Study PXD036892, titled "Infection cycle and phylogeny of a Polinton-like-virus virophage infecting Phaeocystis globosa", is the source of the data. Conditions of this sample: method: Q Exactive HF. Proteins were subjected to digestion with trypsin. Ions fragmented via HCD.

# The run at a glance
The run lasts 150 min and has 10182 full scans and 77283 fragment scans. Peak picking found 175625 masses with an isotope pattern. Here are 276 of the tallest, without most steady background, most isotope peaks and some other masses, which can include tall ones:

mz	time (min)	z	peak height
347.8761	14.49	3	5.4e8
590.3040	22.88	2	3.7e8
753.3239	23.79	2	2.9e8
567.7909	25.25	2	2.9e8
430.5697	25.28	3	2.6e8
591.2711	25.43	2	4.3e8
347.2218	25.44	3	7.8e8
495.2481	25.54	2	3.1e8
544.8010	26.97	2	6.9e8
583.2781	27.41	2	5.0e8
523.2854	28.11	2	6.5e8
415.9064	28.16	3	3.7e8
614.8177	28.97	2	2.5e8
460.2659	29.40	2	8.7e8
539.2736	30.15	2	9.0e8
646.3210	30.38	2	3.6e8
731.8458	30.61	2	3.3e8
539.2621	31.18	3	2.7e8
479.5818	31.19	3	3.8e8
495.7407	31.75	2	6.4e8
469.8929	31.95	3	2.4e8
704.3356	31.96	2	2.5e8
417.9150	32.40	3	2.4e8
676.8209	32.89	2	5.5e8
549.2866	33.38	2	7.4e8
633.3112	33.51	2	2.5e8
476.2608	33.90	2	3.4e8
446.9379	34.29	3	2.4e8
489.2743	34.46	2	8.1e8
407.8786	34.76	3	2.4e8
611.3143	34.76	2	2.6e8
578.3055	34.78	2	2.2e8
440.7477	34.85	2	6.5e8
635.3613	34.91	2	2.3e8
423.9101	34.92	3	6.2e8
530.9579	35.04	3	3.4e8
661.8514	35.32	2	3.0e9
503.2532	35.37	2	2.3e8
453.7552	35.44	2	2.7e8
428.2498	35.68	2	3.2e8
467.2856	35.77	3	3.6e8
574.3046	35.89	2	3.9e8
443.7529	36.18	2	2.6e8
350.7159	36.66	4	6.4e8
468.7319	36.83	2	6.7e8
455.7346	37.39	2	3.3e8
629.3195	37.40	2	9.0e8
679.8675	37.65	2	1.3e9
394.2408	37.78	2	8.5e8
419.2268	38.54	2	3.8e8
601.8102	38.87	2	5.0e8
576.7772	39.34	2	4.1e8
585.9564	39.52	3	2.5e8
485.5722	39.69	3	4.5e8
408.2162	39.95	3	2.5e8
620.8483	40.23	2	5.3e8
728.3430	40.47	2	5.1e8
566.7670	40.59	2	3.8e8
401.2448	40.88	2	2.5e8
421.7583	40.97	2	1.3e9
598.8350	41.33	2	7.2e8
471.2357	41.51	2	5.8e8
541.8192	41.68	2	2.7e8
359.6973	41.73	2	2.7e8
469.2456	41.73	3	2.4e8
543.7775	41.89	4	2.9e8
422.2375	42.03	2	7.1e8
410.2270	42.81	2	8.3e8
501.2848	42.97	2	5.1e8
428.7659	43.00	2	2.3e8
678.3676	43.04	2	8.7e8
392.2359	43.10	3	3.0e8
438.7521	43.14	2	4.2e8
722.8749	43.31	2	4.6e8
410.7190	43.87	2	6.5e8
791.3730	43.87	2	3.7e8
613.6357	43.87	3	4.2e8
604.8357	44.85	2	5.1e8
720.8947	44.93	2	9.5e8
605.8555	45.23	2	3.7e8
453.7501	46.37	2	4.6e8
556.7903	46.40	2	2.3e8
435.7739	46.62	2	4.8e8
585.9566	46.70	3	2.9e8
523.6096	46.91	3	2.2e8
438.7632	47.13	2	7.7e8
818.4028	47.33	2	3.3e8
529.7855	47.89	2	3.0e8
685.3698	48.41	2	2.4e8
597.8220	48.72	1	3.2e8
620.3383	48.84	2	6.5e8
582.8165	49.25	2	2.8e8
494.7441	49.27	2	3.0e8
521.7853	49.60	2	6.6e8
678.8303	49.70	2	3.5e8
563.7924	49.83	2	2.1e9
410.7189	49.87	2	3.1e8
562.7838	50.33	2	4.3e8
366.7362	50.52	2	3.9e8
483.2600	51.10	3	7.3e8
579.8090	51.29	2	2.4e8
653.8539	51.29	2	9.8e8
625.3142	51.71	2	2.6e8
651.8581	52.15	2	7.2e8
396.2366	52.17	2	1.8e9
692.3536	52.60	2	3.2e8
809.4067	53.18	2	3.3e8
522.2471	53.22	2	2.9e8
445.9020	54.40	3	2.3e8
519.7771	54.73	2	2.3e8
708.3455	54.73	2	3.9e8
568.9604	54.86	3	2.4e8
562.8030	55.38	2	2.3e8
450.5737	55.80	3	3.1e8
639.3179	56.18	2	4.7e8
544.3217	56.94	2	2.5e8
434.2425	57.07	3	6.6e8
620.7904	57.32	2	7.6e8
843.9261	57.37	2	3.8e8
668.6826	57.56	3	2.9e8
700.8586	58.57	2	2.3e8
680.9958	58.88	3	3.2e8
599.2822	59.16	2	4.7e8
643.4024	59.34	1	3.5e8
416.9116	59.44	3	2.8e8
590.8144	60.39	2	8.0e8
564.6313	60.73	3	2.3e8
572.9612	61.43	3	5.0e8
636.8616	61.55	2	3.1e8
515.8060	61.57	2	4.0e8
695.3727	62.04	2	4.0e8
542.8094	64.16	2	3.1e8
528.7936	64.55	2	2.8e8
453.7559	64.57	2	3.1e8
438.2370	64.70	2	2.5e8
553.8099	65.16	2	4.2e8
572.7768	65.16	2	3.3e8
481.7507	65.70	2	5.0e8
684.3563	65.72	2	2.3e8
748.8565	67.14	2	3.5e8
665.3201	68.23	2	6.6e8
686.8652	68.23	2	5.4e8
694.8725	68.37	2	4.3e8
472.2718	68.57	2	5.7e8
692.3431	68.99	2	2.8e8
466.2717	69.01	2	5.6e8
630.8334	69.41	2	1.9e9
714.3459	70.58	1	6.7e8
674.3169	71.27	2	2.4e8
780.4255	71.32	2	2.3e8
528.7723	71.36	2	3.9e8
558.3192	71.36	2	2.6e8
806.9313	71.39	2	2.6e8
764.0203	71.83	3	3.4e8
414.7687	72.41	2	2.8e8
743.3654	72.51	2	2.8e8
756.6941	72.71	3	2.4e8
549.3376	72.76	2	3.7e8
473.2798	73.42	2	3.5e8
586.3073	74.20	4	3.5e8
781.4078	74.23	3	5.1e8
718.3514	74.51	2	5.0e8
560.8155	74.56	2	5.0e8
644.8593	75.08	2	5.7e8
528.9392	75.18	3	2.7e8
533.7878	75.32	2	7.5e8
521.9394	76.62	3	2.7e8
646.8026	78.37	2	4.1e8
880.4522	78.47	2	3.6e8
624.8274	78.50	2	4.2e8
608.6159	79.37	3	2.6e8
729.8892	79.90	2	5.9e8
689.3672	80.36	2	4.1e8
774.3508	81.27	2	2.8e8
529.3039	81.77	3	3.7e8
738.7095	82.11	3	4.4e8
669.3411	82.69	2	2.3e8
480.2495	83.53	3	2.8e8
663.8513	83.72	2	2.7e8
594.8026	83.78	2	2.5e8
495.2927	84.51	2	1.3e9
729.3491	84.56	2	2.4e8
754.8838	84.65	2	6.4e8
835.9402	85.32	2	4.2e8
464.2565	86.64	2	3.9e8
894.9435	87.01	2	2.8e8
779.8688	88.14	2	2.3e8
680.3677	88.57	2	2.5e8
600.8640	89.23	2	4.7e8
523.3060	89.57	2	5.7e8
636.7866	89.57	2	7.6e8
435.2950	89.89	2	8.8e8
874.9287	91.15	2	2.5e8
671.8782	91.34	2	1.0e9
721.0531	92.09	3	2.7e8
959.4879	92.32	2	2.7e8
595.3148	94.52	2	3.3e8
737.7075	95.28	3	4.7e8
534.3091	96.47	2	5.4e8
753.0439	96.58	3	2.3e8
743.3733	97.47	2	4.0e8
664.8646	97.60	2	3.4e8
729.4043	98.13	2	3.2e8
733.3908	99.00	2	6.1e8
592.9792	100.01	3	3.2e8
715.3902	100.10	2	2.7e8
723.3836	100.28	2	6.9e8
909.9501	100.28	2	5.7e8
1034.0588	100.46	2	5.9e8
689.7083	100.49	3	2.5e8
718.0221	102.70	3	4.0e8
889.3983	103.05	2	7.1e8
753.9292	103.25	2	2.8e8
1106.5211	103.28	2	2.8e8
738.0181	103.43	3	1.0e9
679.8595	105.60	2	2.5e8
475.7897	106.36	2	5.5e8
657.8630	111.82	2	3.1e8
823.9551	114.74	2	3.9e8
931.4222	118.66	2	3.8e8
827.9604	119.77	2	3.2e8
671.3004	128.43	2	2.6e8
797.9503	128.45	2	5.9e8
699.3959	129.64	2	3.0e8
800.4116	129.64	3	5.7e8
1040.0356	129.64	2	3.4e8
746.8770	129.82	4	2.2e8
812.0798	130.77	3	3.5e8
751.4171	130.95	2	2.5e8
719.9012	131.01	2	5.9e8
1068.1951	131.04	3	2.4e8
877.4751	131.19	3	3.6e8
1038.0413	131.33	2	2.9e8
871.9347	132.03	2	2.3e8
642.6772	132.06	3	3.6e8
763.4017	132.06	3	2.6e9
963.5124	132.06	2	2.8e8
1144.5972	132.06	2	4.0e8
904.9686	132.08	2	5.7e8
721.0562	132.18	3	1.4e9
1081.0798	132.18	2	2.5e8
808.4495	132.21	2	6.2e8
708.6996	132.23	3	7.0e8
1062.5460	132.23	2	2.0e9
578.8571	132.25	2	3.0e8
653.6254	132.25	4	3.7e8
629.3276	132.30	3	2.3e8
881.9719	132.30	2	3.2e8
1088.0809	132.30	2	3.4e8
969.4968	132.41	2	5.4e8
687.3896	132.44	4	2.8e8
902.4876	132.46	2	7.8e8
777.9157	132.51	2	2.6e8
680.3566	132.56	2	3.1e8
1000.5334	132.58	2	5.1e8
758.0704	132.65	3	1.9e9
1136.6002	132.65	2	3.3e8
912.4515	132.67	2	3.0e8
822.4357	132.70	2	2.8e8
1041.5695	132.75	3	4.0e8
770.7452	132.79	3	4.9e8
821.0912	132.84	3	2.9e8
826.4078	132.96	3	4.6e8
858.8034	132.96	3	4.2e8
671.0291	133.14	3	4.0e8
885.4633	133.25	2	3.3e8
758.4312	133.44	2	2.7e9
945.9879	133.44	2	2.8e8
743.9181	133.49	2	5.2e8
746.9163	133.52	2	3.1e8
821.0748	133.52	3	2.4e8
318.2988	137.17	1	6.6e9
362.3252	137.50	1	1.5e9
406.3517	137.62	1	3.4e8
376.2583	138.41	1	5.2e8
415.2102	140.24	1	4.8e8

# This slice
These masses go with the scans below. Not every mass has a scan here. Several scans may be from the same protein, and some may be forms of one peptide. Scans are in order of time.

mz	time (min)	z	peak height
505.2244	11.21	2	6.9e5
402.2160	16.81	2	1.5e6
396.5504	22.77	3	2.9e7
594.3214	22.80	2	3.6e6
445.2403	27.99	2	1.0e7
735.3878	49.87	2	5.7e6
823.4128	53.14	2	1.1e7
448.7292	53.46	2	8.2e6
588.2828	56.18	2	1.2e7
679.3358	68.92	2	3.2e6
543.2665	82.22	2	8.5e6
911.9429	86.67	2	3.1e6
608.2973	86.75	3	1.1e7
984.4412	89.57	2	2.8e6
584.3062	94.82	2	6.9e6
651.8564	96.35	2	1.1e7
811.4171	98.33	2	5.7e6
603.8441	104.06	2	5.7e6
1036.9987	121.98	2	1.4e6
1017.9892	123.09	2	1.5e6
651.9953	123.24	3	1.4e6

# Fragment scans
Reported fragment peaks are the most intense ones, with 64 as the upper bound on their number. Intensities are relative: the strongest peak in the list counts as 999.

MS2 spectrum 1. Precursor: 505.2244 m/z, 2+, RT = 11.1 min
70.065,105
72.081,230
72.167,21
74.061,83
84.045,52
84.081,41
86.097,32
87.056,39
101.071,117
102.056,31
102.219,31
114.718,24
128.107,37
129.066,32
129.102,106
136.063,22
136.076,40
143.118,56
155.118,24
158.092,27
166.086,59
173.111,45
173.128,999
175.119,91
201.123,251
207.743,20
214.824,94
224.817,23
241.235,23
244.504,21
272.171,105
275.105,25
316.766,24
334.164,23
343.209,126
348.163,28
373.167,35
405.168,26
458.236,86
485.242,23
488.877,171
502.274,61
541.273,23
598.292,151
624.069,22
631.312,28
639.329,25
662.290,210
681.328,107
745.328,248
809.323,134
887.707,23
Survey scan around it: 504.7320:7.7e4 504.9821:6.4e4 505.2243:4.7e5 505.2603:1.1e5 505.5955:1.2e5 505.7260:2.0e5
Matched peaks:
- y1, 175.119
- y2, 272.171
- y3, 343.209
- y4, 458.236
- y6, 662.290
- y7, 809.323
- y7^2, 405.168
- b2, 201.123
- b3, 348.163
- y1-NH3, 158.092
- y5-CH4SO, 541.273
- y6-CH4SO, 598.292
- y7-CH4SO, 745.328
- y7-CH4SO^2, 373.167
- a1, 74.061
- a2, 173.128
- imm P, 70.065
- imm V, 72.081
Putative peptide: TVM[Oxidation]GM[Oxidation]DAPR [confident]
From: GS catalytic domain-containing protein (PANT1444_LOCUS18548, A0A7S0NDI9, Phaeocystis antarctica)

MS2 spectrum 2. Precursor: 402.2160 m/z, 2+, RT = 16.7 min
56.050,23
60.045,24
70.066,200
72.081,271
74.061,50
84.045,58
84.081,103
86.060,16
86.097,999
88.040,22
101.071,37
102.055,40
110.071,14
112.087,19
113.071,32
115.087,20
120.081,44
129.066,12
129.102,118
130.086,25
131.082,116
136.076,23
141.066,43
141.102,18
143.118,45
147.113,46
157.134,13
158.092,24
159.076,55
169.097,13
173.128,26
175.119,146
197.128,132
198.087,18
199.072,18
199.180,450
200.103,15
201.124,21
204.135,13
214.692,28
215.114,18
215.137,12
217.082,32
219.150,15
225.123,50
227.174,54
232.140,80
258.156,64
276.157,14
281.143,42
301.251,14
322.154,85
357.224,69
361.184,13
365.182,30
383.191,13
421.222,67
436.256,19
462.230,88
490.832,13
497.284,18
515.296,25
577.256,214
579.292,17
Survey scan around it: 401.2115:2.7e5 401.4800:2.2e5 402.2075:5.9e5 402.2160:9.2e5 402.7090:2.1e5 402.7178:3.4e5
Matched peaks:
- y1, 175.119
- y2, 232.140
- y3, 361.184
- y4, 462.230
- y5, 577.256
- b2, 227.174
- y1-NH3, 158.092
- y2-NH3, 215.114
- a2, 199.180
- int DT-H2O, 199.072
- int DT, 217.082
- imm T, 74.061
- imm E-H2O, 84.045
- imm L/I, 86.097
- imm D, 88.040
- imm E, 102.055
- imm R-NH3, 112.087
Putative peptide: LIDTEGR [confident]
From: Large ribosomal subunit protein bL31 (rpl31, G9FI83, Phaeocystis antarctica)

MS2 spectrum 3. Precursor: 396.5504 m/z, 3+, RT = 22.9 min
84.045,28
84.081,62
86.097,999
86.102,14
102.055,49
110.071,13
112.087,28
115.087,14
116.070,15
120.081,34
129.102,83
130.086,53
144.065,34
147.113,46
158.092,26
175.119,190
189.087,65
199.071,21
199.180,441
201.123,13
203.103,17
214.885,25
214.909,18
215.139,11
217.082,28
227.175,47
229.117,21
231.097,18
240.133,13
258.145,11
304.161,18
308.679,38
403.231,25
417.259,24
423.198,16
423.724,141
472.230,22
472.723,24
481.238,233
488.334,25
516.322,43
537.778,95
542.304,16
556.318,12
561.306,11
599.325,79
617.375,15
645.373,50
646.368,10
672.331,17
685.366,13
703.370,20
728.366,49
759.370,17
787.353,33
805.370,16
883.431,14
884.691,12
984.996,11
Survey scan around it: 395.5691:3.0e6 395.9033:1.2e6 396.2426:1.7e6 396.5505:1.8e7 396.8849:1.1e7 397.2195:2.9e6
Matched peaks:
- y1, 175.119
- y2, 304.161
- y3, 403.231
- y5^2, 308.679
- y7^2, 423.724
- y8^2, 481.238
- y9^2, 537.778
- b2, 227.175
- y1-NH3, 158.092
- y4-NH3, 542.304
- y5-NH3, 599.325
- y6-NH3, 728.366
- y8-H2O^2, 472.230
- y8-NH3^2, 472.723
- a2, 199.180
- int DT-CO, 189.087
- int DT-H2O, 199.071
- int ID-CO, 201.123
- int TE-CO, 203.103
- int DT, 217.082
- int ID, 229.117
- int TE, 231.097
- imm E-H2O, 84.045
- imm L/I, 86.097
- imm E, 102.055
- imm R-NH3, 112.087
Putative peptide: LIDTEGRVER [confident]
From: Large ribosomal subunit protein bL31 (rpl31, G9FI83, Phaeocystis antarctica)

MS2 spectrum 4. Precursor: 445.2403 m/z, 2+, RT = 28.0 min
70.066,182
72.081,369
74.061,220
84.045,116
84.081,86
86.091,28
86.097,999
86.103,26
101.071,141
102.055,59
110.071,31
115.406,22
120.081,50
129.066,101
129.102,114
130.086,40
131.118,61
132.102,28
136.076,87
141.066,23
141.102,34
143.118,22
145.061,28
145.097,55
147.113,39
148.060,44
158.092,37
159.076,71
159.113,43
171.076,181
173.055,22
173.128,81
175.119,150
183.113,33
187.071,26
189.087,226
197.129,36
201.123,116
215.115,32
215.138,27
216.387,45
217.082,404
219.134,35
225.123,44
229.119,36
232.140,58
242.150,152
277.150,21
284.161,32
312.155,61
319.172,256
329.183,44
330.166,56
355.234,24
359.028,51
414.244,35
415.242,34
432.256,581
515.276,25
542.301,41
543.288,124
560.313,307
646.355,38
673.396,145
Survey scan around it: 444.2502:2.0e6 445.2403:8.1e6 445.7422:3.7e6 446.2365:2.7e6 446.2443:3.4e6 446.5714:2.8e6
Matched peaks:
- y1, 175.119
- y2, 232.140
- y3, 319.172
- y4, 432.256
- y5, 560.313
- y6, 673.396
- b2, 217.082
- b3, 330.166
- y1-NH3, 158.092
- y2-NH3, 215.115
- y4-H2O, 414.244
- y5-H2O, 542.301
- y5-NH3, 543.288
- b3-H2O, 312.155
- a1, 74.061
- a2, 189.087
- int SG, 145.061
- int LS-CO, 173.128
- int LS-H2O, 183.113
- int LS, 201.123
- int DL, 229.119
- int LQ, 242.150
- int QLS, 329.183
- int LQL, 355.234
- imm Q-NH3, 84.045
- imm L/I, 86.097
- imm Q, 101.071
Putative peptide: TDLQLSGR [confident]
From: GS catalytic domain-containing protein (PANT1444_LOCUS18548, A0A7S0NDI9, Phaeocystis antarctica)

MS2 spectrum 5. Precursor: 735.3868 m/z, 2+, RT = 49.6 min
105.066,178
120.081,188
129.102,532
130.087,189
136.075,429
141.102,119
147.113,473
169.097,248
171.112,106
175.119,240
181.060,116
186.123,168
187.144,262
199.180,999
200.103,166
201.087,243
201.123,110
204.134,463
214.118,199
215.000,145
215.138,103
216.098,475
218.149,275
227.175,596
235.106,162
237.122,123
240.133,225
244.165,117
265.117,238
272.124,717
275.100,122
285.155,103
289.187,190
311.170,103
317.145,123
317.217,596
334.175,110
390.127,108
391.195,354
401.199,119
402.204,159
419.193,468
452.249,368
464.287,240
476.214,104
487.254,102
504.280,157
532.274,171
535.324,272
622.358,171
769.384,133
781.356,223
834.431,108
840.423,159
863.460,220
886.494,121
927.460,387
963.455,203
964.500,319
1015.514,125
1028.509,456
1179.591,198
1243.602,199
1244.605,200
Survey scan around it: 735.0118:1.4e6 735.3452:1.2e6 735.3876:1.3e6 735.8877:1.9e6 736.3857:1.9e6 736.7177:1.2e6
Matched peaks:
- y1, 147.113
- y2, 218.149
- y3, 289.187
- y4, 452.249
- y6, 622.358
- y7, 769.384
- y8, 840.423
- y9, 927.460
- y10, 1028.509
- y12, 1243.602
- b2, 227.175
- y1-H2O, 129.102
- y1-NH3, 130.087
- y2-NH3, 201.123
- y9-CH4SO, 863.460
- y12-CH4SO, 1179.591
- a2, 199.180
- int SQT, 317.145
- int AVY, 334.175
- imm Y, 136.075
- y12 iso1, 1244.605
Putative peptide: ILSQTSAM[Oxidation]AVYAAK [confident]
From: Glutathione transferase (PANT1444_LOCUS5730, A0A7S0HCE3, Phaeocystis antarctica)

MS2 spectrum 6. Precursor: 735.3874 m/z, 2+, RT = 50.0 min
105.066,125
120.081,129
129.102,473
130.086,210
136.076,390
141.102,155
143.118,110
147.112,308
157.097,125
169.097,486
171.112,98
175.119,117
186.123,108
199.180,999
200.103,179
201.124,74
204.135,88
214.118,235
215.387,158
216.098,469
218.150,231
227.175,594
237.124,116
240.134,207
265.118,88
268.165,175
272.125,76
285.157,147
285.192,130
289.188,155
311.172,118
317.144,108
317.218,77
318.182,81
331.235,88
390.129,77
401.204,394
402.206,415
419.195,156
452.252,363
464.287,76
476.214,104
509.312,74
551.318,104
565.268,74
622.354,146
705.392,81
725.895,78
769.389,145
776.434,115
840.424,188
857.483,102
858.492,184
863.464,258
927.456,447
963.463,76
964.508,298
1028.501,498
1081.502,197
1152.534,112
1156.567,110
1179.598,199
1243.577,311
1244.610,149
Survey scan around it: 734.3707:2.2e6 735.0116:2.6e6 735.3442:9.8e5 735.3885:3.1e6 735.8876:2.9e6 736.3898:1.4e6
The same precursor as scan 5 and at about the same time. The peaks in common include scan 5's y2, y3, y4, y6, y7, y8, y9 and y10.
Matched peaks:
- y1, 147.112
- y2, 218.150
- y3, 289.188
- y4, 452.252
- y5, 551.318
- y6, 622.354
- y7, 769.389
- y8, 840.424
- y9, 927.456
- y10, 1028.501
- y11, 1156.567
- b2, 227.175
- y1-H2O, 129.102
- y1-NH3, 130.086
- y2-NH3, 201.124
- y7-CH4SO, 705.392
- y9-CH4SO, 863.464
- y10-CH4SO, 964.508
- y12-CH4SO, 1179.598
- a2, 199.180
- int AV-CO, 143.118
- int AV, 171.112
- int SQ, 216.098
- int SQT, 317.144
- imm Y, 136.076
Putative peptide: ILSQTSAM[Oxidation]AVYAAK [confident]
From: Glutathione transferase (PANT1444_LOCUS5730, A0A7S0HCE3, Phaeocystis antarctica)

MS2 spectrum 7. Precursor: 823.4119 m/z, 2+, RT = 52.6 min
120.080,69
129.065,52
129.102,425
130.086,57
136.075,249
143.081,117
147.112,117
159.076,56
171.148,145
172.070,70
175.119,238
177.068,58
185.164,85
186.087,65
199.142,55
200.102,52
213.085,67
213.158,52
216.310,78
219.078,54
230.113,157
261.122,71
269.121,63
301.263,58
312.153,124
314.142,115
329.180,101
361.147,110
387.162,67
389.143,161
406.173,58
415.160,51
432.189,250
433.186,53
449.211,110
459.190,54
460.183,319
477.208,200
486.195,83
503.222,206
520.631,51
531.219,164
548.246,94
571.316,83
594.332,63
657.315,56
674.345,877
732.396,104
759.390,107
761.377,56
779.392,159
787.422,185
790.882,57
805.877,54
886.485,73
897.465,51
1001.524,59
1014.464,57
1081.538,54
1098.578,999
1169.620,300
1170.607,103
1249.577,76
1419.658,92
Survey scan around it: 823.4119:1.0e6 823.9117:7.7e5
Matched peaks:
- y1, 147.112
- y6, 674.345
- y7, 787.422
- y8, 886.485
- y9, 1001.524
- y10, 1098.578
- y11, 1169.620
- b2, 143.081
- b3, 200.102
- b4, 314.142
- b5, 477.208
- b6, 548.246
- y1-H2O, 129.102
- y1-NH3, 130.086
- y6-NH3, 657.315
- y10-NH3, 1081.538
- y15-NH3^2, 779.392
- b5-H2O, 459.190
- b5-NH3, 460.183
- b6-NH3, 531.219
- a5, 449.211
- int AG, 129.065
- int GN, 172.070
- int VL-CO, 185.164
- int PD, 213.085
- int VL, 213.158
- int PDV, 312.153
- int AGNY, 406.173
- imm Y, 136.075
Putative peptide: AAGNYAPDVLPSSQQK [confident]
From: Branched-chain-amino-acid transaminase (PANT1444_LOCUS1617, A0A7S0H6X8, Phaeocystis antarctica)

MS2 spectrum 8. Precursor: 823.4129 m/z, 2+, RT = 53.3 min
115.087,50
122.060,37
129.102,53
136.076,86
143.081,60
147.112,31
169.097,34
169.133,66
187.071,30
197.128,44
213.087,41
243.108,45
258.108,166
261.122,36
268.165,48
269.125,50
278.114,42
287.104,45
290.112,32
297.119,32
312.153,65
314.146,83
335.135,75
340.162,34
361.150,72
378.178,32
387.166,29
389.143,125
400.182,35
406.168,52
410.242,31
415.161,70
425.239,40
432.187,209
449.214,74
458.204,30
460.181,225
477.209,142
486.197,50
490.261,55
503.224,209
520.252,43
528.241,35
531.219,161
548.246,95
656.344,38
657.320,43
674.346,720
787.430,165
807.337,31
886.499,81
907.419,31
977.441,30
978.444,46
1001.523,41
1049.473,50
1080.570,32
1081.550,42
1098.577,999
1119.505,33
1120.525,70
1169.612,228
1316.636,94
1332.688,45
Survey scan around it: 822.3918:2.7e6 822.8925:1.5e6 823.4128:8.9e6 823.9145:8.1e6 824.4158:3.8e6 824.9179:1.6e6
Same precursor as scan 7. The peaks in common include that scan's b6, y1, y6, y7, y8, y9, y10 and y11.
Matched peaks:
- y1, 147.112
- y4, 490.261
- y6, 674.346
- y7, 787.430
- y8, 886.499
- y9, 1001.523
- y10, 1098.577
- y11, 1169.612
- y12, 1332.688
- b2, 143.081
- b4, 314.146
- b5, 477.209
- b6, 548.246
- y1-H2O, 129.102
- y6-NH3, 657.320
- y10-H2O, 1080.570
- y10-NH3, 1081.550
- b4-NH3, 297.119
- b5-NH3, 460.181
- b6-NH3, 531.219
- a2, 115.087
- a5, 449.214
- a6, 520.252
- int AP, 169.097
- int PD, 213.087
- int AGN, 243.108
- int NY, 278.114
- int PDV, 312.153
- int GNY, 335.135
- int PSSQ, 400.182
- int AGNY, 406.168
- int PDVL, 425.239
- int PSSQQ, 528.241
- imm Y, 136.076
Putative peptide: AAGNYAPDVLPSSQQK [confident]
From: Branched-chain-amino-acid transaminase (PANT1444_LOCUS1617, A0A7S0H6X8, Phaeocystis antarctica)

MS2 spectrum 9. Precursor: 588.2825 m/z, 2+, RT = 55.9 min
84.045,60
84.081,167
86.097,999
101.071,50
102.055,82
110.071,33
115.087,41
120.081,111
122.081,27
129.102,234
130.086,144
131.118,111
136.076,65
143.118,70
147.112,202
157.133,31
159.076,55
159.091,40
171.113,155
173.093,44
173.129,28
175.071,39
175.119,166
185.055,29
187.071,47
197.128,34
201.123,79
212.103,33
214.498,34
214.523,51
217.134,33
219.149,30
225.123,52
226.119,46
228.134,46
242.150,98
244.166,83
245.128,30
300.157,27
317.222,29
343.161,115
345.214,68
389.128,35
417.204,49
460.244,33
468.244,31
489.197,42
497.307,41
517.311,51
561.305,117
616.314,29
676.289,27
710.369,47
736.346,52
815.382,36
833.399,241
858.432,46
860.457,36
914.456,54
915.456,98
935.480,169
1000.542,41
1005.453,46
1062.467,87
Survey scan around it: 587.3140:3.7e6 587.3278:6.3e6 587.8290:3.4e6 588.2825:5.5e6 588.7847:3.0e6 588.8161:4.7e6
Matched peaks:
- y1, 147.112
- y2, 244.166
- y3, 345.214
- y4, 460.244
- y6, 736.346
- y7, 833.399
- y7^2, 417.204
- y9, 1005.453
- y10, 1062.467
- b2, 171.113
- b3, 228.134
- b4, 343.161
- y1-H2O, 129.102
- y1-NH3, 130.086
- y7-H2O, 815.382
- a2, 143.118
- int PF-CO, 217.134
- int PF, 245.128
- int DPFE, 489.197
- imm E-H2O, 84.045
- imm K-NH3, 84.081
- imm L/I, 86.097
- imm E, 102.055
- imm F, 120.081
Putative peptide: LGGDPFEDTPK [confident]
From: Uncharacterized protein (PANT1444_LOCUS12548, A0A7S0ESG6, Phaeocystis antarctica)

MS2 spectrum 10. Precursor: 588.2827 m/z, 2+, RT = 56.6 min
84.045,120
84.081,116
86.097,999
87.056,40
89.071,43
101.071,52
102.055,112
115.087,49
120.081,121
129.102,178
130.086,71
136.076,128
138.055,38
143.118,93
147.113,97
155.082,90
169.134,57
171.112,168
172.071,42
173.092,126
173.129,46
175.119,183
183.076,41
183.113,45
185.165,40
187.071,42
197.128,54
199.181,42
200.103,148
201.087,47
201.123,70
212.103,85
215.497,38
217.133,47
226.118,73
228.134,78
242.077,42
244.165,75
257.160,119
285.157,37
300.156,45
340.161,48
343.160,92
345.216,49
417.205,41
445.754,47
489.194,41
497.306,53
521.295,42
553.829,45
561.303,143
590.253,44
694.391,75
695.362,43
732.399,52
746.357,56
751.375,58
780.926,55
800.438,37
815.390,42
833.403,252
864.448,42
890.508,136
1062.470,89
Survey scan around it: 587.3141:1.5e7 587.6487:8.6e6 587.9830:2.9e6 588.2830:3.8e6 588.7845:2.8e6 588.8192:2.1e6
Same precursor as scan 9. Recurring here: that scan's b3, b4, y1, y2, y3, y7, y7^2 and y10.
Matched peaks:
- y1, 147.113
- y2, 244.165
- y3, 345.216
- y7, 833.403
- y7^2, 417.205
- y10, 1062.470
- b2, 171.112
- b3, 228.134
- b4, 343.160
- y1-H2O, 129.102
- y1-NH3, 130.086
- y7-H2O, 815.390
- a2, 143.118
- int DPFE, 489.194
- imm E-H2O, 84.045
- imm K-NH3, 84.081
- imm L/I, 86.097
- imm E, 102.055
- imm F, 120.081
Putative peptide: LGGDPFEDTPK [confident]
From: Uncharacterized protein (PANT1444_LOCUS12548, A0A7S0ESG6, Phaeocystis antarctica)

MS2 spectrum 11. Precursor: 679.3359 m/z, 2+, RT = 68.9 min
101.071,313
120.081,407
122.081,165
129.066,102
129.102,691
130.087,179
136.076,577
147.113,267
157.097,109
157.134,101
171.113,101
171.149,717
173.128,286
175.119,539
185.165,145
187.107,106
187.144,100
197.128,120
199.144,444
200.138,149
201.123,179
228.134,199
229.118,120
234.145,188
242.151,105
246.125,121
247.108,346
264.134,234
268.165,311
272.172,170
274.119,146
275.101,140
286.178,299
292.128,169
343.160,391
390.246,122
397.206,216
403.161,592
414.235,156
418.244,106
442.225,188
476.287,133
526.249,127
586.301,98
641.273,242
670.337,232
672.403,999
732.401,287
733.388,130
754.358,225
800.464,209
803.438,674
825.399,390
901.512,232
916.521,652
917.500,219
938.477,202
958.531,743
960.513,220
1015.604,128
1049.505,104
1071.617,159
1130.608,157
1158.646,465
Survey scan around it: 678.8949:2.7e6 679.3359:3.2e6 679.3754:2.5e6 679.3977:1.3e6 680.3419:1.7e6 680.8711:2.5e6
Matched peaks:
- y1, 147.113
- y2, 234.145
- y3, 397.206
- y4, 526.249
- y5, 641.273
- y6, 754.358
- y7, 825.399
- y8, 938.477
- b2, 292.128
- y1-H2O, 129.102
- y1-NH3, 130.087
- y9-NH3, 1049.505
- b2-H2O, 274.119
- b2-NH3, 275.101
- b3-NH3, 403.161
- b5-H2O, 586.301
- a1, 101.071
- a2, 264.134
- precursor-H2O^2, 670.337
- imm Y, 136.076
Putative peptide: QYQLAIDEYSK [confident]
From: Mitochondrial import receptor subunit TOM70 (PANT1444_LOCUS4112, A0A7S0E8Y1, Phaeocystis antarctica)

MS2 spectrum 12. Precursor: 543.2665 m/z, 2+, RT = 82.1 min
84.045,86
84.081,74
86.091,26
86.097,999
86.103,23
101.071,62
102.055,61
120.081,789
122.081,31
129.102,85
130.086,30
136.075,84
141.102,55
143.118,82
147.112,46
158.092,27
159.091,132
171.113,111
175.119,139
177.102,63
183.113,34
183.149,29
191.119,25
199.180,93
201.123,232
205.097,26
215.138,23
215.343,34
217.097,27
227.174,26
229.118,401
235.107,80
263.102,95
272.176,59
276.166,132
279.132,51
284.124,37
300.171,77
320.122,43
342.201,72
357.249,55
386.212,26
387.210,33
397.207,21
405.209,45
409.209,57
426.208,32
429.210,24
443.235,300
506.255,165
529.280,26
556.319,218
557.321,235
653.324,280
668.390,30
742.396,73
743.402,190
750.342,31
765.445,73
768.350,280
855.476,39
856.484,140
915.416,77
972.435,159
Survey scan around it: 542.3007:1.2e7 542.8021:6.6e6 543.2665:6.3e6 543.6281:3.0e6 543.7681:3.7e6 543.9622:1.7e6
Matched peaks:
- y1, 175.119
- y2, 276.166
- y3, 405.209
- y4, 506.255
- y5, 653.324
- y6, 768.350
- y7, 915.416
- y8, 972.435
- b2, 171.113
- y1-NH3, 158.092
- y6-H2O, 750.342
- b3-H2O, 300.171
- a2, 143.118
- int GF-CO, 177.102
- int GF, 205.097
- int FD-CO, 235.107
- int FD, 263.102
- int GFD, 320.122
- imm E-H2O, 84.045
- imm L/I, 86.097
- imm E, 102.055
- imm F, 120.081
Putative peptide: LGFDFTETR [confident]
From: Branched-chain-amino-acid transaminase (PANT1444_LOCUS1617, A0A7S0H6X8, Phaeocystis antarctica)

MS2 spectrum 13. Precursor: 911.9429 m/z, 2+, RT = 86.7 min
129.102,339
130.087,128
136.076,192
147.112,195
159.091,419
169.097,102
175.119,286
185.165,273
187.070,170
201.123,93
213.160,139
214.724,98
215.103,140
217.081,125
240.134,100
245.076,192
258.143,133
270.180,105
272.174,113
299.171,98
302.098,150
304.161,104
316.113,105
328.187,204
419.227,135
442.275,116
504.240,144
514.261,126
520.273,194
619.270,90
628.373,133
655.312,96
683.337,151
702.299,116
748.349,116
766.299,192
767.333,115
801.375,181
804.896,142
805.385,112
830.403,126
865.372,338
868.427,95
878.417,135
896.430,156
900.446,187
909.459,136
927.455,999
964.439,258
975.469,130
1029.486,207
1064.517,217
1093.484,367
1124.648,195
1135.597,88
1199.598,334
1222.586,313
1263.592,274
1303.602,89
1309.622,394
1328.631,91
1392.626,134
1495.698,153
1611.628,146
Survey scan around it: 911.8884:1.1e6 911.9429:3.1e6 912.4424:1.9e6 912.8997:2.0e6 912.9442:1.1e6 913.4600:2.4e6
Matched peaks:
- y1, 147.112
- y4, 419.227
- y5, 520.273
- y6, 683.337
- y7, 830.403
- y8, 927.455
- y9, 1064.517
- y11, 1222.586
- y12, 1309.622
- y12^2, 655.312
- y13, 1495.698
- y13^2, 748.349
- y14^2, 804.896
- b2, 215.103
- b3, 328.187
- b4, 514.261
- b8, 896.430
- b11, 1303.602
- y1-H2O, 129.102
- y1-NH3, 130.087
- y2-NH3, 258.143
- b8-H2O, 878.417
- b9-H2O, 975.469
- a8, 868.427
- imm Y, 136.076
- imm W, 159.091
Putative peptide: VDIWSGTHPFYTGSQK [confident]
From: Large ribosomal subunit protein bL31 (rpl31, G9FI83, Phaeocystis antarctica)

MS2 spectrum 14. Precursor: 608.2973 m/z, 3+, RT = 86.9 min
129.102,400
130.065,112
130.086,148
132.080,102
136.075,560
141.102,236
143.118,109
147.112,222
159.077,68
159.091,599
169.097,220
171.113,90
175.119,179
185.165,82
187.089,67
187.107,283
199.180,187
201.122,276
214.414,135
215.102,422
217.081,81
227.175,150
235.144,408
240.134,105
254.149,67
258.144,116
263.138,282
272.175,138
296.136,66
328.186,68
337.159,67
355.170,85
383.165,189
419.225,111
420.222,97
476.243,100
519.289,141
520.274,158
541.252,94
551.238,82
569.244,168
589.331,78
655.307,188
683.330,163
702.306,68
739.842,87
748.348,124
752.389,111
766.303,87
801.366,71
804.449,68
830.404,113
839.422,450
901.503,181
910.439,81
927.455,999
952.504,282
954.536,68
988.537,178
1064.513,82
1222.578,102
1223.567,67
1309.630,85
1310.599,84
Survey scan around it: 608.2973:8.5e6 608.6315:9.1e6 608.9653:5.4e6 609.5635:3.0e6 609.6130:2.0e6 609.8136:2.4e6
Same neutral mass as scan 13, in a different charge state and at about the same time. Recurring here: that scan's y6, y7, y8, y9, y11, y12, y12^2 and y13^2.
Matched peaks:
- y1, 147.112
- y4, 419.225
- y5, 520.274
- y6, 683.330
- y7, 830.404
- y8, 927.455
- y9, 1064.513
- y11, 1222.578
- y12, 1309.630
- y12^2, 655.307
- y13^2, 748.348
- b2, 215.102
- b3, 328.186
- y1-H2O, 129.102
- y1-NH3, 130.086
- y2-NH3, 258.144
- y8-NH3, 910.439
- y13-NH3^2, 739.842
- a2, 187.107
- int GT, 159.077
- int GTH, 296.136
- int SGTH, 383.165
- imm Y, 136.075
- imm W, 159.091
Putative peptide: VDIWSGTHPFYTGSQK [confident]
From: Large ribosomal subunit protein bL31 (rpl31, G9FI83, Phaeocystis antarctica)

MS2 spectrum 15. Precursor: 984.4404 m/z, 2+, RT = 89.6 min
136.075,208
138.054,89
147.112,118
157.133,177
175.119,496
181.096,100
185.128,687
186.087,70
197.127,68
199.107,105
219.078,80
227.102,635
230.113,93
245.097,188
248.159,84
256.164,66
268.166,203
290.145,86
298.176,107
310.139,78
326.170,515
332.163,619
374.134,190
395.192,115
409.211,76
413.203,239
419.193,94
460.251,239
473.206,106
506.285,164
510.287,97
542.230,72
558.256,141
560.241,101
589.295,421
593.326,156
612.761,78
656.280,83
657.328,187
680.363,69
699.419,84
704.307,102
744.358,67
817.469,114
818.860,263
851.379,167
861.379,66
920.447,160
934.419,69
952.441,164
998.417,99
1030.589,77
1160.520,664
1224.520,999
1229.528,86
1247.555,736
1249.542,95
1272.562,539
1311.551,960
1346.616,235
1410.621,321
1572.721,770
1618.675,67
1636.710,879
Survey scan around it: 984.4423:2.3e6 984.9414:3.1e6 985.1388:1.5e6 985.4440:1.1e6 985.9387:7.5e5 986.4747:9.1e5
Matched peaks:
- y1, 175.119
- y2, 290.145
- y4, 460.251
- y5, 589.295
- y7, 851.379
- y8, 998.417
- y10, 1224.520
- y10^2, 612.761
- y11, 1311.551
- y11^2, 656.280
- y12, 1410.621
- y14, 1636.710
- y14^2, 818.860
- b2, 185.128
- b3, 332.163
- b5, 558.256
- b6, 657.328
- b7, 744.358
- y8-CH4SO, 934.419
- y10-CH4SO, 1160.520
- y11-CH4SO, 1247.555
- y12-CH4SO, 1346.616
- y14-CH4SO, 1572.721
- b3-CH4SO, 268.166
- b6-CH4SO, 593.326
- b7-CH4SO, 680.363
- b9-H2O, 952.441
- a2, 157.133
- int PE-CO, 199.107
- int AM[Oxidation], 219.078
- int PE, 227.102
- int M[Oxidation]P, 245.097
- int PEV, 326.170
- int M[Oxidation]PE, 374.134
- int PEVS, 413.203
- int M[Oxidation]PEV, 473.206
Putative peptide: LAM[Oxidation]PEVSPEM[Oxidation]FDEGLDR [confident]
From: Branched-chain-amino-acid transaminase (PANT1444_LOCUS1617, A0A7S0H6X8, Phaeocystis antarctica)

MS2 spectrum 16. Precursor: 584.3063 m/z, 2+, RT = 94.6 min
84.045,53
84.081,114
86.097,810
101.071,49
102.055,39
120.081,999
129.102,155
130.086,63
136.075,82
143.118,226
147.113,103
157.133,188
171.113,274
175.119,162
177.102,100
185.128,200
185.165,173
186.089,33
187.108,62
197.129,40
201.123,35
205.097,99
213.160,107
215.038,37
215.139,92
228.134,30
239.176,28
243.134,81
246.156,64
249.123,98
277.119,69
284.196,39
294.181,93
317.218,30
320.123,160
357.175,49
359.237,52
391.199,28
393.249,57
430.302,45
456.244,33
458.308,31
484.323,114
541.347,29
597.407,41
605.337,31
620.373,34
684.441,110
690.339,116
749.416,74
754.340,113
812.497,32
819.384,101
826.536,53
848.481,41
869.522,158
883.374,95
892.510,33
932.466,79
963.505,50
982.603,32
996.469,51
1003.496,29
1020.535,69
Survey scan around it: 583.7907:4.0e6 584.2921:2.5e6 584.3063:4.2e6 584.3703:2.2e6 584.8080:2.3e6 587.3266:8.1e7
Matched peaks:
- y1, 147.113
- y2, 294.181
- y3, 393.249
- y5, 620.373
- y6, 749.416
- y7, 848.481
- y8, 963.505
- y9, 1020.535
- b2, 205.097
- b3, 320.123
- y1-H2O, 129.102
- y1-NH3, 130.086
- a2, 177.102
- int IV-CO, 185.165
- int IV, 213.160
- int NI, 228.134
- int ENI, 357.175
- int VENI, 456.244
- imm E-H2O, 84.045
- imm K-NH3, 84.081
- imm L/I, 86.097
- imm E, 102.055
- imm F, 120.081
Putative peptide: FGDVENIVFK [confident]
From: HMG box domain-containing protein (PANT1444_LOCUS9075, A0A7S0EI77, Phaeocystis antarctica)

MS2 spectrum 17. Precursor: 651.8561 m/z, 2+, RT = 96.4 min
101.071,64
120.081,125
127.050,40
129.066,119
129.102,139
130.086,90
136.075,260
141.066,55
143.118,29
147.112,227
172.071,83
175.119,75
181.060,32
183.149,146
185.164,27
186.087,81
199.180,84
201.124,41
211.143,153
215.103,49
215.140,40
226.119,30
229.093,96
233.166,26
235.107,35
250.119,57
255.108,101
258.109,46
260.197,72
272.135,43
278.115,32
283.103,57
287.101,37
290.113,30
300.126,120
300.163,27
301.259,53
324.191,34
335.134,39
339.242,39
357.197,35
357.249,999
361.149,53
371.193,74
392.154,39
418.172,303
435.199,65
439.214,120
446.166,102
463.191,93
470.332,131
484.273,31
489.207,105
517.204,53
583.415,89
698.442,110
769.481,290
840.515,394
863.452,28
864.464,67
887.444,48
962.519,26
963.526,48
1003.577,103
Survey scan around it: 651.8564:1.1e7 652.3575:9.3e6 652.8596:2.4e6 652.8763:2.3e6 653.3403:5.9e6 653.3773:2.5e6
Matched peaks:
- y1, 147.112
- y2, 260.197
- y3, 357.249
- y4, 470.332
- y5, 583.415
- y6, 698.442
- y7, 769.481
- y8, 840.515
- y9, 1003.577
- b2, 129.066
- b3, 186.087
- b4, 300.126
- b5, 463.191
- y1-H2O, 129.102
- y1-NH3, 130.086
- b4-NH3, 283.103
- b5-NH3, 446.166
- b6-NH3, 517.204
- a2, 101.071
- a4, 272.135
- a5, 435.199
- int GN, 172.071
- int LP-CO, 183.149
- int LP, 211.143
- int GGN, 229.093
- int YA, 235.107
- int NY-CO, 250.119
- int AAD, 258.109
- int NY, 278.115
- int GNY, 335.134
- int AADL, 371.193
- int GGNY, 392.154
- imm Y, 136.075
Putative peptide: AGGNYAADLLPLK [confident]
From: a variant or close relative of Branched-chain-amino-acid transaminase (PANT1444_LOCUS1617, A0A7S0H6X8, Phaeocystis antarctica)

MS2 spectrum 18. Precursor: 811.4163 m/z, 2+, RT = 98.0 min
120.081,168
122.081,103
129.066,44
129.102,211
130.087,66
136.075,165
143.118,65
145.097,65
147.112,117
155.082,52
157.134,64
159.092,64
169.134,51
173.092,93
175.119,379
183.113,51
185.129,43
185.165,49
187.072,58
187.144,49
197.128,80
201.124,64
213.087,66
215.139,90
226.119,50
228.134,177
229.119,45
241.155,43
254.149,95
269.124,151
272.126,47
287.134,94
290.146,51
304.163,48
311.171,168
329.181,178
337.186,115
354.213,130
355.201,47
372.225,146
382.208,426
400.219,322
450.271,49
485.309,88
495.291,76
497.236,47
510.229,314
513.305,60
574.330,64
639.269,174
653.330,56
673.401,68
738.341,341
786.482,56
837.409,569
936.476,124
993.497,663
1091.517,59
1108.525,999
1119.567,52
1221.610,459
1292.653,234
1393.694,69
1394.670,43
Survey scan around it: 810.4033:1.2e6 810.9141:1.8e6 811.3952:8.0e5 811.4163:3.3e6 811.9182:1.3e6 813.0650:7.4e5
Matched peaks:
- y1, 175.119
- y2, 290.146
- y4, 510.229
- y5, 639.269
- y6, 738.341
- y7, 837.409
- y8, 936.476
- y9, 993.497
- y10, 1108.525
- y11, 1221.610
- y12, 1292.653
- y13, 1393.694
- b3, 228.134
- b4, 329.181
- b5, 400.219
- b6, 513.305
- b4-H2O, 311.171
- b5-H2O, 382.208
- b6-H2O, 495.291
- a5, 372.225
- a6, 485.309
- int TA-CO, 145.097
- int TA-H2O, 155.082
- int AI-CO, 157.134
- int TA, 173.092
- int AI, 185.129
- int EG, 187.072
- int LT-CO, 187.144
- int LT-H2O, 197.128
- int ID-CO, 201.124
- int LT, 215.139
- int ID, 229.119
- int DGV, 272.126
- imm Y, 136.075
Putative peptide: GGLTAIDGVVVEGYDR picked at isotope +1 [confident]
From: Branched-chain-amino-acid transaminase (PANT1444_LOCUS1617, A0A7S0H6X8, Phaeocystis antarctica)

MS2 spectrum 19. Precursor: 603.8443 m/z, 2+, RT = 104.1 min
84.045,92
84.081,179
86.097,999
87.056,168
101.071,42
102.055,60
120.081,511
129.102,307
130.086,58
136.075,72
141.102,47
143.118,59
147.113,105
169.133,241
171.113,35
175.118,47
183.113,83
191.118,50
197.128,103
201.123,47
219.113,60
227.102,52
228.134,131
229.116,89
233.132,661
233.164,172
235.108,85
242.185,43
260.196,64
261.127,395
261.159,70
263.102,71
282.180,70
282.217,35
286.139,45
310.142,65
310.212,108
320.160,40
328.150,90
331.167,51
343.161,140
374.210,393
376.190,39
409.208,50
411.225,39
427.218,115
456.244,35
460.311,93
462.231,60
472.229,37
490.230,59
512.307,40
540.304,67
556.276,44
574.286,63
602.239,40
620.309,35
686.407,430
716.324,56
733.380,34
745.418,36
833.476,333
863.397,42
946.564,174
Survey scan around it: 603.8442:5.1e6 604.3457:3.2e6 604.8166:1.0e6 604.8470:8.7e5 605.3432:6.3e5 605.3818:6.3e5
Matched peaks:
- y1, 147.113
- y2, 260.196
- y4, 460.311
- y6, 686.407
- y7, 833.476
- y8, 946.564
- b2, 261.127
- b3, 374.210
- y1-H2O, 129.102
- y1-NH3, 130.086
- y2-H2O, 242.185
- b2-CH4SO, 197.128
- b3-CH4SO, 310.212
- a2, 233.132
- int TV-H2O, 183.113
- int TV, 201.123
- int PE, 227.102
- int LF-CO, 233.164
- int LF, 261.159
- int PET-H2O, 310.142
- int PET, 328.150
- int PETV, 427.218
- int PETVI, 540.304
- imm E-H2O, 84.045
- imm K-NH3, 84.081
- imm L/I, 86.097
- imm E, 102.055
- imm F, 120.081
Putative peptide: M[Oxidation]LLFPETVIK [confident]
From: Uncharacterized protein (PANT1444_LOCUS12548, A0A7S0ESG6, Phaeocystis antarctica)

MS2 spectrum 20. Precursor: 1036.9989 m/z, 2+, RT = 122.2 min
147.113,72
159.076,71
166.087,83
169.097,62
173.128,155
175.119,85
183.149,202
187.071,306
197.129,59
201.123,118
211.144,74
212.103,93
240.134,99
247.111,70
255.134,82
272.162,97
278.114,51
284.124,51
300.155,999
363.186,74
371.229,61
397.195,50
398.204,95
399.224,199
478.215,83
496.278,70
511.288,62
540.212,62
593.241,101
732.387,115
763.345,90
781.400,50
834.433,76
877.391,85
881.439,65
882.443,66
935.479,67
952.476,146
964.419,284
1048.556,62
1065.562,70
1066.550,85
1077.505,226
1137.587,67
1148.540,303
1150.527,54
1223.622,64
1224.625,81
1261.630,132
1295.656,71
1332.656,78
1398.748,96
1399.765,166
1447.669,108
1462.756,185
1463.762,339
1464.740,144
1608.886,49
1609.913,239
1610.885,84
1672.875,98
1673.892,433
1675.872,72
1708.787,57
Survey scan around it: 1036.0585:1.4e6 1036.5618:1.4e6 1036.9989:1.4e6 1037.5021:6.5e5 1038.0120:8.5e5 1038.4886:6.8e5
Matched peaks:
- y1, 147.113
- y3, 363.186
- y4, 478.215
- y5, 593.241
- y7, 763.345
- y8, 877.391
- y9, 964.419
- y10, 1077.505
- y11, 1148.540
- y12, 1261.630
- y13, 1332.656
- y17, 1708.787
- b2, 201.123
- a2, 173.128
- int ALS, 272.162
- int YGG, 278.114
- int DAL, 300.155
Putative peptide: SLYGGFDALALSNGLDDSEK picked at isotope +1 [confident]
From: Uncharacterized protein (PANT1444_LOCUS12548, A0A7S0ESG6, Phaeocystis antarctica)

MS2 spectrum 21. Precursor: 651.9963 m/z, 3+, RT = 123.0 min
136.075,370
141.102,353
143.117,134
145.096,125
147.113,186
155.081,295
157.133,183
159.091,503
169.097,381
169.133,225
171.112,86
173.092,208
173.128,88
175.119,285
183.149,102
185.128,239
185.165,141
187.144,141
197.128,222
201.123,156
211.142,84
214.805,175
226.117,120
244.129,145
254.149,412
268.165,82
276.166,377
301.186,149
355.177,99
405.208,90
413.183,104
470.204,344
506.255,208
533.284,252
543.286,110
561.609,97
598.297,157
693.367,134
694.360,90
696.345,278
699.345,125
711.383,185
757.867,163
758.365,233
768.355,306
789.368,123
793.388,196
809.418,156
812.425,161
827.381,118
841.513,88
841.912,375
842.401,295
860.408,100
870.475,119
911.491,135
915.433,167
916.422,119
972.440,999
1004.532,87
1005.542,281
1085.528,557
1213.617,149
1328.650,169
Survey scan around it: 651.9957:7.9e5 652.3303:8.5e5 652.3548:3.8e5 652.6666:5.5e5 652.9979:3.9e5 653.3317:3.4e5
Relative to scan 12, this peptide measures about 868.45 Da heavier. Recurring here: scan 12's y1, y2, y3, y4, y6, y7 and y8.
Matched peaks:
- y1, 175.119
- y2, 276.166
- y3, 405.208
- y4, 506.255
- y6, 768.355
- y7, 915.433
- y8, 972.440
- y9, 1085.528
- y10, 1213.617
- y11, 1328.650
- y12^2, 757.867
- y13^2, 793.388
- y14^2, 841.912
- y14^3, 561.609
- b2, 173.092
- b2-H2O, 155.081
- b3-H2O, 254.149
- a2, 145.096
- int PA-CO, 141.102
- int LG-CO, 143.117
- int PA, 169.097
- int VP-CO, 169.133
- int LG, 171.112
- int TV-CO, 173.128
- int VP, 197.128
- int TV, 201.123
- int DK, 244.129
- int VPA, 268.165
- int PAW, 355.177
- int PAWD, 470.204
- int PAWDK, 598.297
- int PAWDKL, 711.383
- imm W, 159.091
- y12^2 iso1, 758.365
Putative peptide: ATVPAWDKLGFDFTETR [confident]
From: Branched-chain-amino-acid transaminase (PANT1444_LOCUS1617, A0A7S0H6X8, Phaeocystis antarctica)

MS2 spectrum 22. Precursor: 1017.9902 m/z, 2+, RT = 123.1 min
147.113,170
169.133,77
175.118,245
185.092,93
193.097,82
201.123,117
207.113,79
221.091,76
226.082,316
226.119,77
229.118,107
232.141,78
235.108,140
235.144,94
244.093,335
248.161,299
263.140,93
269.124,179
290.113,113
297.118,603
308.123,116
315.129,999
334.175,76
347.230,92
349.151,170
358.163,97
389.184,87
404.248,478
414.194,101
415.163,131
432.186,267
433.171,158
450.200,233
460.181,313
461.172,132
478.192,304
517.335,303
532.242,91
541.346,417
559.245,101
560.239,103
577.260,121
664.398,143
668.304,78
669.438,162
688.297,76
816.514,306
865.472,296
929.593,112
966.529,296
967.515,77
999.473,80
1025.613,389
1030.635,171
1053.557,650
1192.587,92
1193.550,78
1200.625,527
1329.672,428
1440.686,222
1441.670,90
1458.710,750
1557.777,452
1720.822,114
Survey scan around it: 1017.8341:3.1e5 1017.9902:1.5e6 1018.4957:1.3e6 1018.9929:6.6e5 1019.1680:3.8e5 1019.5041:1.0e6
Matched peaks:
- y1, 147.113
- y2, 248.161
- y3, 347.230
- y4, 404.248
- y5, 517.335
- y6, 664.398
- y8, 865.472
- y9, 966.529
- y10, 1053.557
- y11, 1200.625
- y12, 1329.672
- y13, 1458.710
- y14, 1557.777
- b2, 244.093
- b3, 315.129
- b4, 478.192
- b5, 577.260
- b2-H2O, 226.082
- b3-H2O, 297.118
- b4-H2O, 460.181
- b5-H2O, 559.245
- b5-NH3, 560.239
- b6-H2O, 688.297
- a4, 450.200
- int VT, 201.123
- int AY-CO, 207.113
- int VE, 229.118
- int AY, 235.108
- int YV-CO, 235.144
- int YV, 263.140
- int AYV, 334.175
- int NAY, 349.151
- int VEE, 358.163
Putative peptide: ENAYVEEFSTSNFLGVTK [confident]
From: Branched-chain-amino-acid transaminase (PANT1444_LOCUS1617, A0A7S0H6X8, Phaeocystis antarctica)

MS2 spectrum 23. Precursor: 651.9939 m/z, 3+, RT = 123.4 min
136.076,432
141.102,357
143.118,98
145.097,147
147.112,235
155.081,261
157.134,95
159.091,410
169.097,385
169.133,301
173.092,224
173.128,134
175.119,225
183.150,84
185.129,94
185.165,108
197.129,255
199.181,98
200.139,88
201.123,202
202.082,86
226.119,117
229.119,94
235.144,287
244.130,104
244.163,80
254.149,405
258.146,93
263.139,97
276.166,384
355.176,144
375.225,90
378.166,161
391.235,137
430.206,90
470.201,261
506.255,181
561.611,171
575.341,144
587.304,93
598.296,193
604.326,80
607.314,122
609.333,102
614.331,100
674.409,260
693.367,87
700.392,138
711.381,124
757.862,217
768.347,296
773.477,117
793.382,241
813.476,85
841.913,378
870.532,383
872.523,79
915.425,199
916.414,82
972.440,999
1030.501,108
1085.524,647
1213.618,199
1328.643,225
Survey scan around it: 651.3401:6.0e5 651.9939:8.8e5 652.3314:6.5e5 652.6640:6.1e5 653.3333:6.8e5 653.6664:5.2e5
Same precursor as scan 21 and at about the same time. Recurring here: that scan's y8, y9, y10, y11, y12^2, y13^2, y14^2 and y14^3.
Matched peaks:
- y1, 175.119
- y2, 276.166
- y4, 506.255
- y6, 768.347
- y7, 915.425
- y8, 972.440
- y9, 1085.524
- y10, 1213.618
- y10^2, 607.314
- y11, 1328.643
- y12^2, 757.862
- y13^2, 793.382
- y14^2, 841.913
- y14^3, 561.611
- b2, 173.092
- b2-H2O, 155.081
- b3-H2O, 254.149
- a2, 145.097
- a3, 244.163
- int PA-CO, 141.102
- int PA, 169.097
- int VP-CO, 169.133
- int TV-CO, 173.128
- int VP, 197.129
- int TV, 201.123
- int DK, 244.130
- int PAW, 355.176
- int FTE, 378.166
- int WDK, 430.206
- int PAWD, 470.201
- int PAWDK, 598.296
- int PAWDKL, 711.381
- imm W, 159.091
Putative peptide: ATVPAWDKLGFDFTETR [confident]
From: Branched-chain-amino-acid transaminase (PANT1444_LOCUS1617, A0A7S0H6X8, Phaeocystis antarctica)

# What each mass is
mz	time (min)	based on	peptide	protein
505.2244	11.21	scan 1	TVM[Oxidation]GM[Oxidation]DAPR	GS catalytic domain-containing protein (A0A7S0NDI9)
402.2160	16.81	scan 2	LIDTEGR	rpl31
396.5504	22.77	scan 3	LIDTEGRVER	rpl31
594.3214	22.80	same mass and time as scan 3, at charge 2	LIDTEGRVER	rpl31
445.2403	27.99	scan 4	TDLQLSGR	GS catalytic domain-containing protein (A0A7S0NDI9)
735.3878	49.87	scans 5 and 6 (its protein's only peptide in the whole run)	ILSQTSAM[Oxidation]AVYAAK	Glutathione transferase (A0A7S0HCE3) (rests on one peptide)
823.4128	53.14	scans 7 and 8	AAGNYAPDVLPSSQQK	Branched-chain-amino-acid transaminase (A0A7S0H6X8)
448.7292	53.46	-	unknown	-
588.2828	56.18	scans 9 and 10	LGGDPFEDTPK	Uncharacterized protein (A0A7S0ESG6)
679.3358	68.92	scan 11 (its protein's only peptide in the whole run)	QYQLAIDEYSK	Mitochondrial import receptor subunit TOM70 (A0A7S0E8Y1) (rests on one peptide)
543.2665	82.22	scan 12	LGFDFTETR	Branched-chain-amino-acid transaminase (A0A7S0H6X8)
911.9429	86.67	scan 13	VDIWSGTHPFYTGSQK	rpl31
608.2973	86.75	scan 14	VDIWSGTHPFYTGSQK	rpl31
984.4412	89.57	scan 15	LAM[Oxidation]PEVSPEM[Oxidation]FDEGLDR	Branched-chain-amino-acid transaminase (A0A7S0H6X8)
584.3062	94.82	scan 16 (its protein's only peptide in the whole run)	FGDVENIVFK	HMG box domain-containing protein (A0A7S0EI77) (rests on one peptide)
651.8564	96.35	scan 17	AGGNYAADLLPLK	a variant or close relative of Branched-chain-amino-acid transaminase (A0A7S0H6X8)
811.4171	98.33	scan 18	GGLTAIDGVVVEGYDR picked at isotope +1	Branched-chain-amino-acid transaminase (A0A7S0H6X8)
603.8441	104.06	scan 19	M[Oxidation]LLFPETVIK	Uncharacterized protein (A0A7S0ESG6)
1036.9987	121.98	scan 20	SLYGGFDALALSNGLDDSEK picked at isotope +1	Uncharacterized protein (A0A7S0ESG6)
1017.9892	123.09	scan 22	ENAYVEEFSTSNFLGVTK	Branched-chain-amino-acid transaminase (A0A7S0H6X8)
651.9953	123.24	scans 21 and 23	ATVPAWDKLGFDFTETR	Branched-chain-amino-acid transaminase (A0A7S0H6X8)

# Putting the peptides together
- Scans 1 and 4: 2 peptides of GS catalytic domain-containing protein (PANT1444_LOCUS18548, A0A7S0NDI9, Phaeocystis antarctica). These scans cover residues 3-19 of its 151 residues.
- Scans 2, 3, 13 and 14: 3 peptides of Large ribosomal subunit protein bL31 (rpl31, G9FI83, Phaeocystis antarctica). These scans cover residues 35-60 of its 69 residues.
- Scans 7, 8, 12, 15, 17, 18, 21, 22 and 23: 7 peptides of Branched-chain-amino-acid transaminase (PANT1444_LOCUS1617, A0A7S0H6X8, Phaeocystis antarctica) or of its close relatives.
- Scans 9, 10, 19 and 20: 3 peptides of Uncharacterized protein (PANT1444_LOCUS12548, A0A7S0ESG6, Phaeocystis antarctica). These scans cover residues 27-37 and 197-226 of its 254 residues.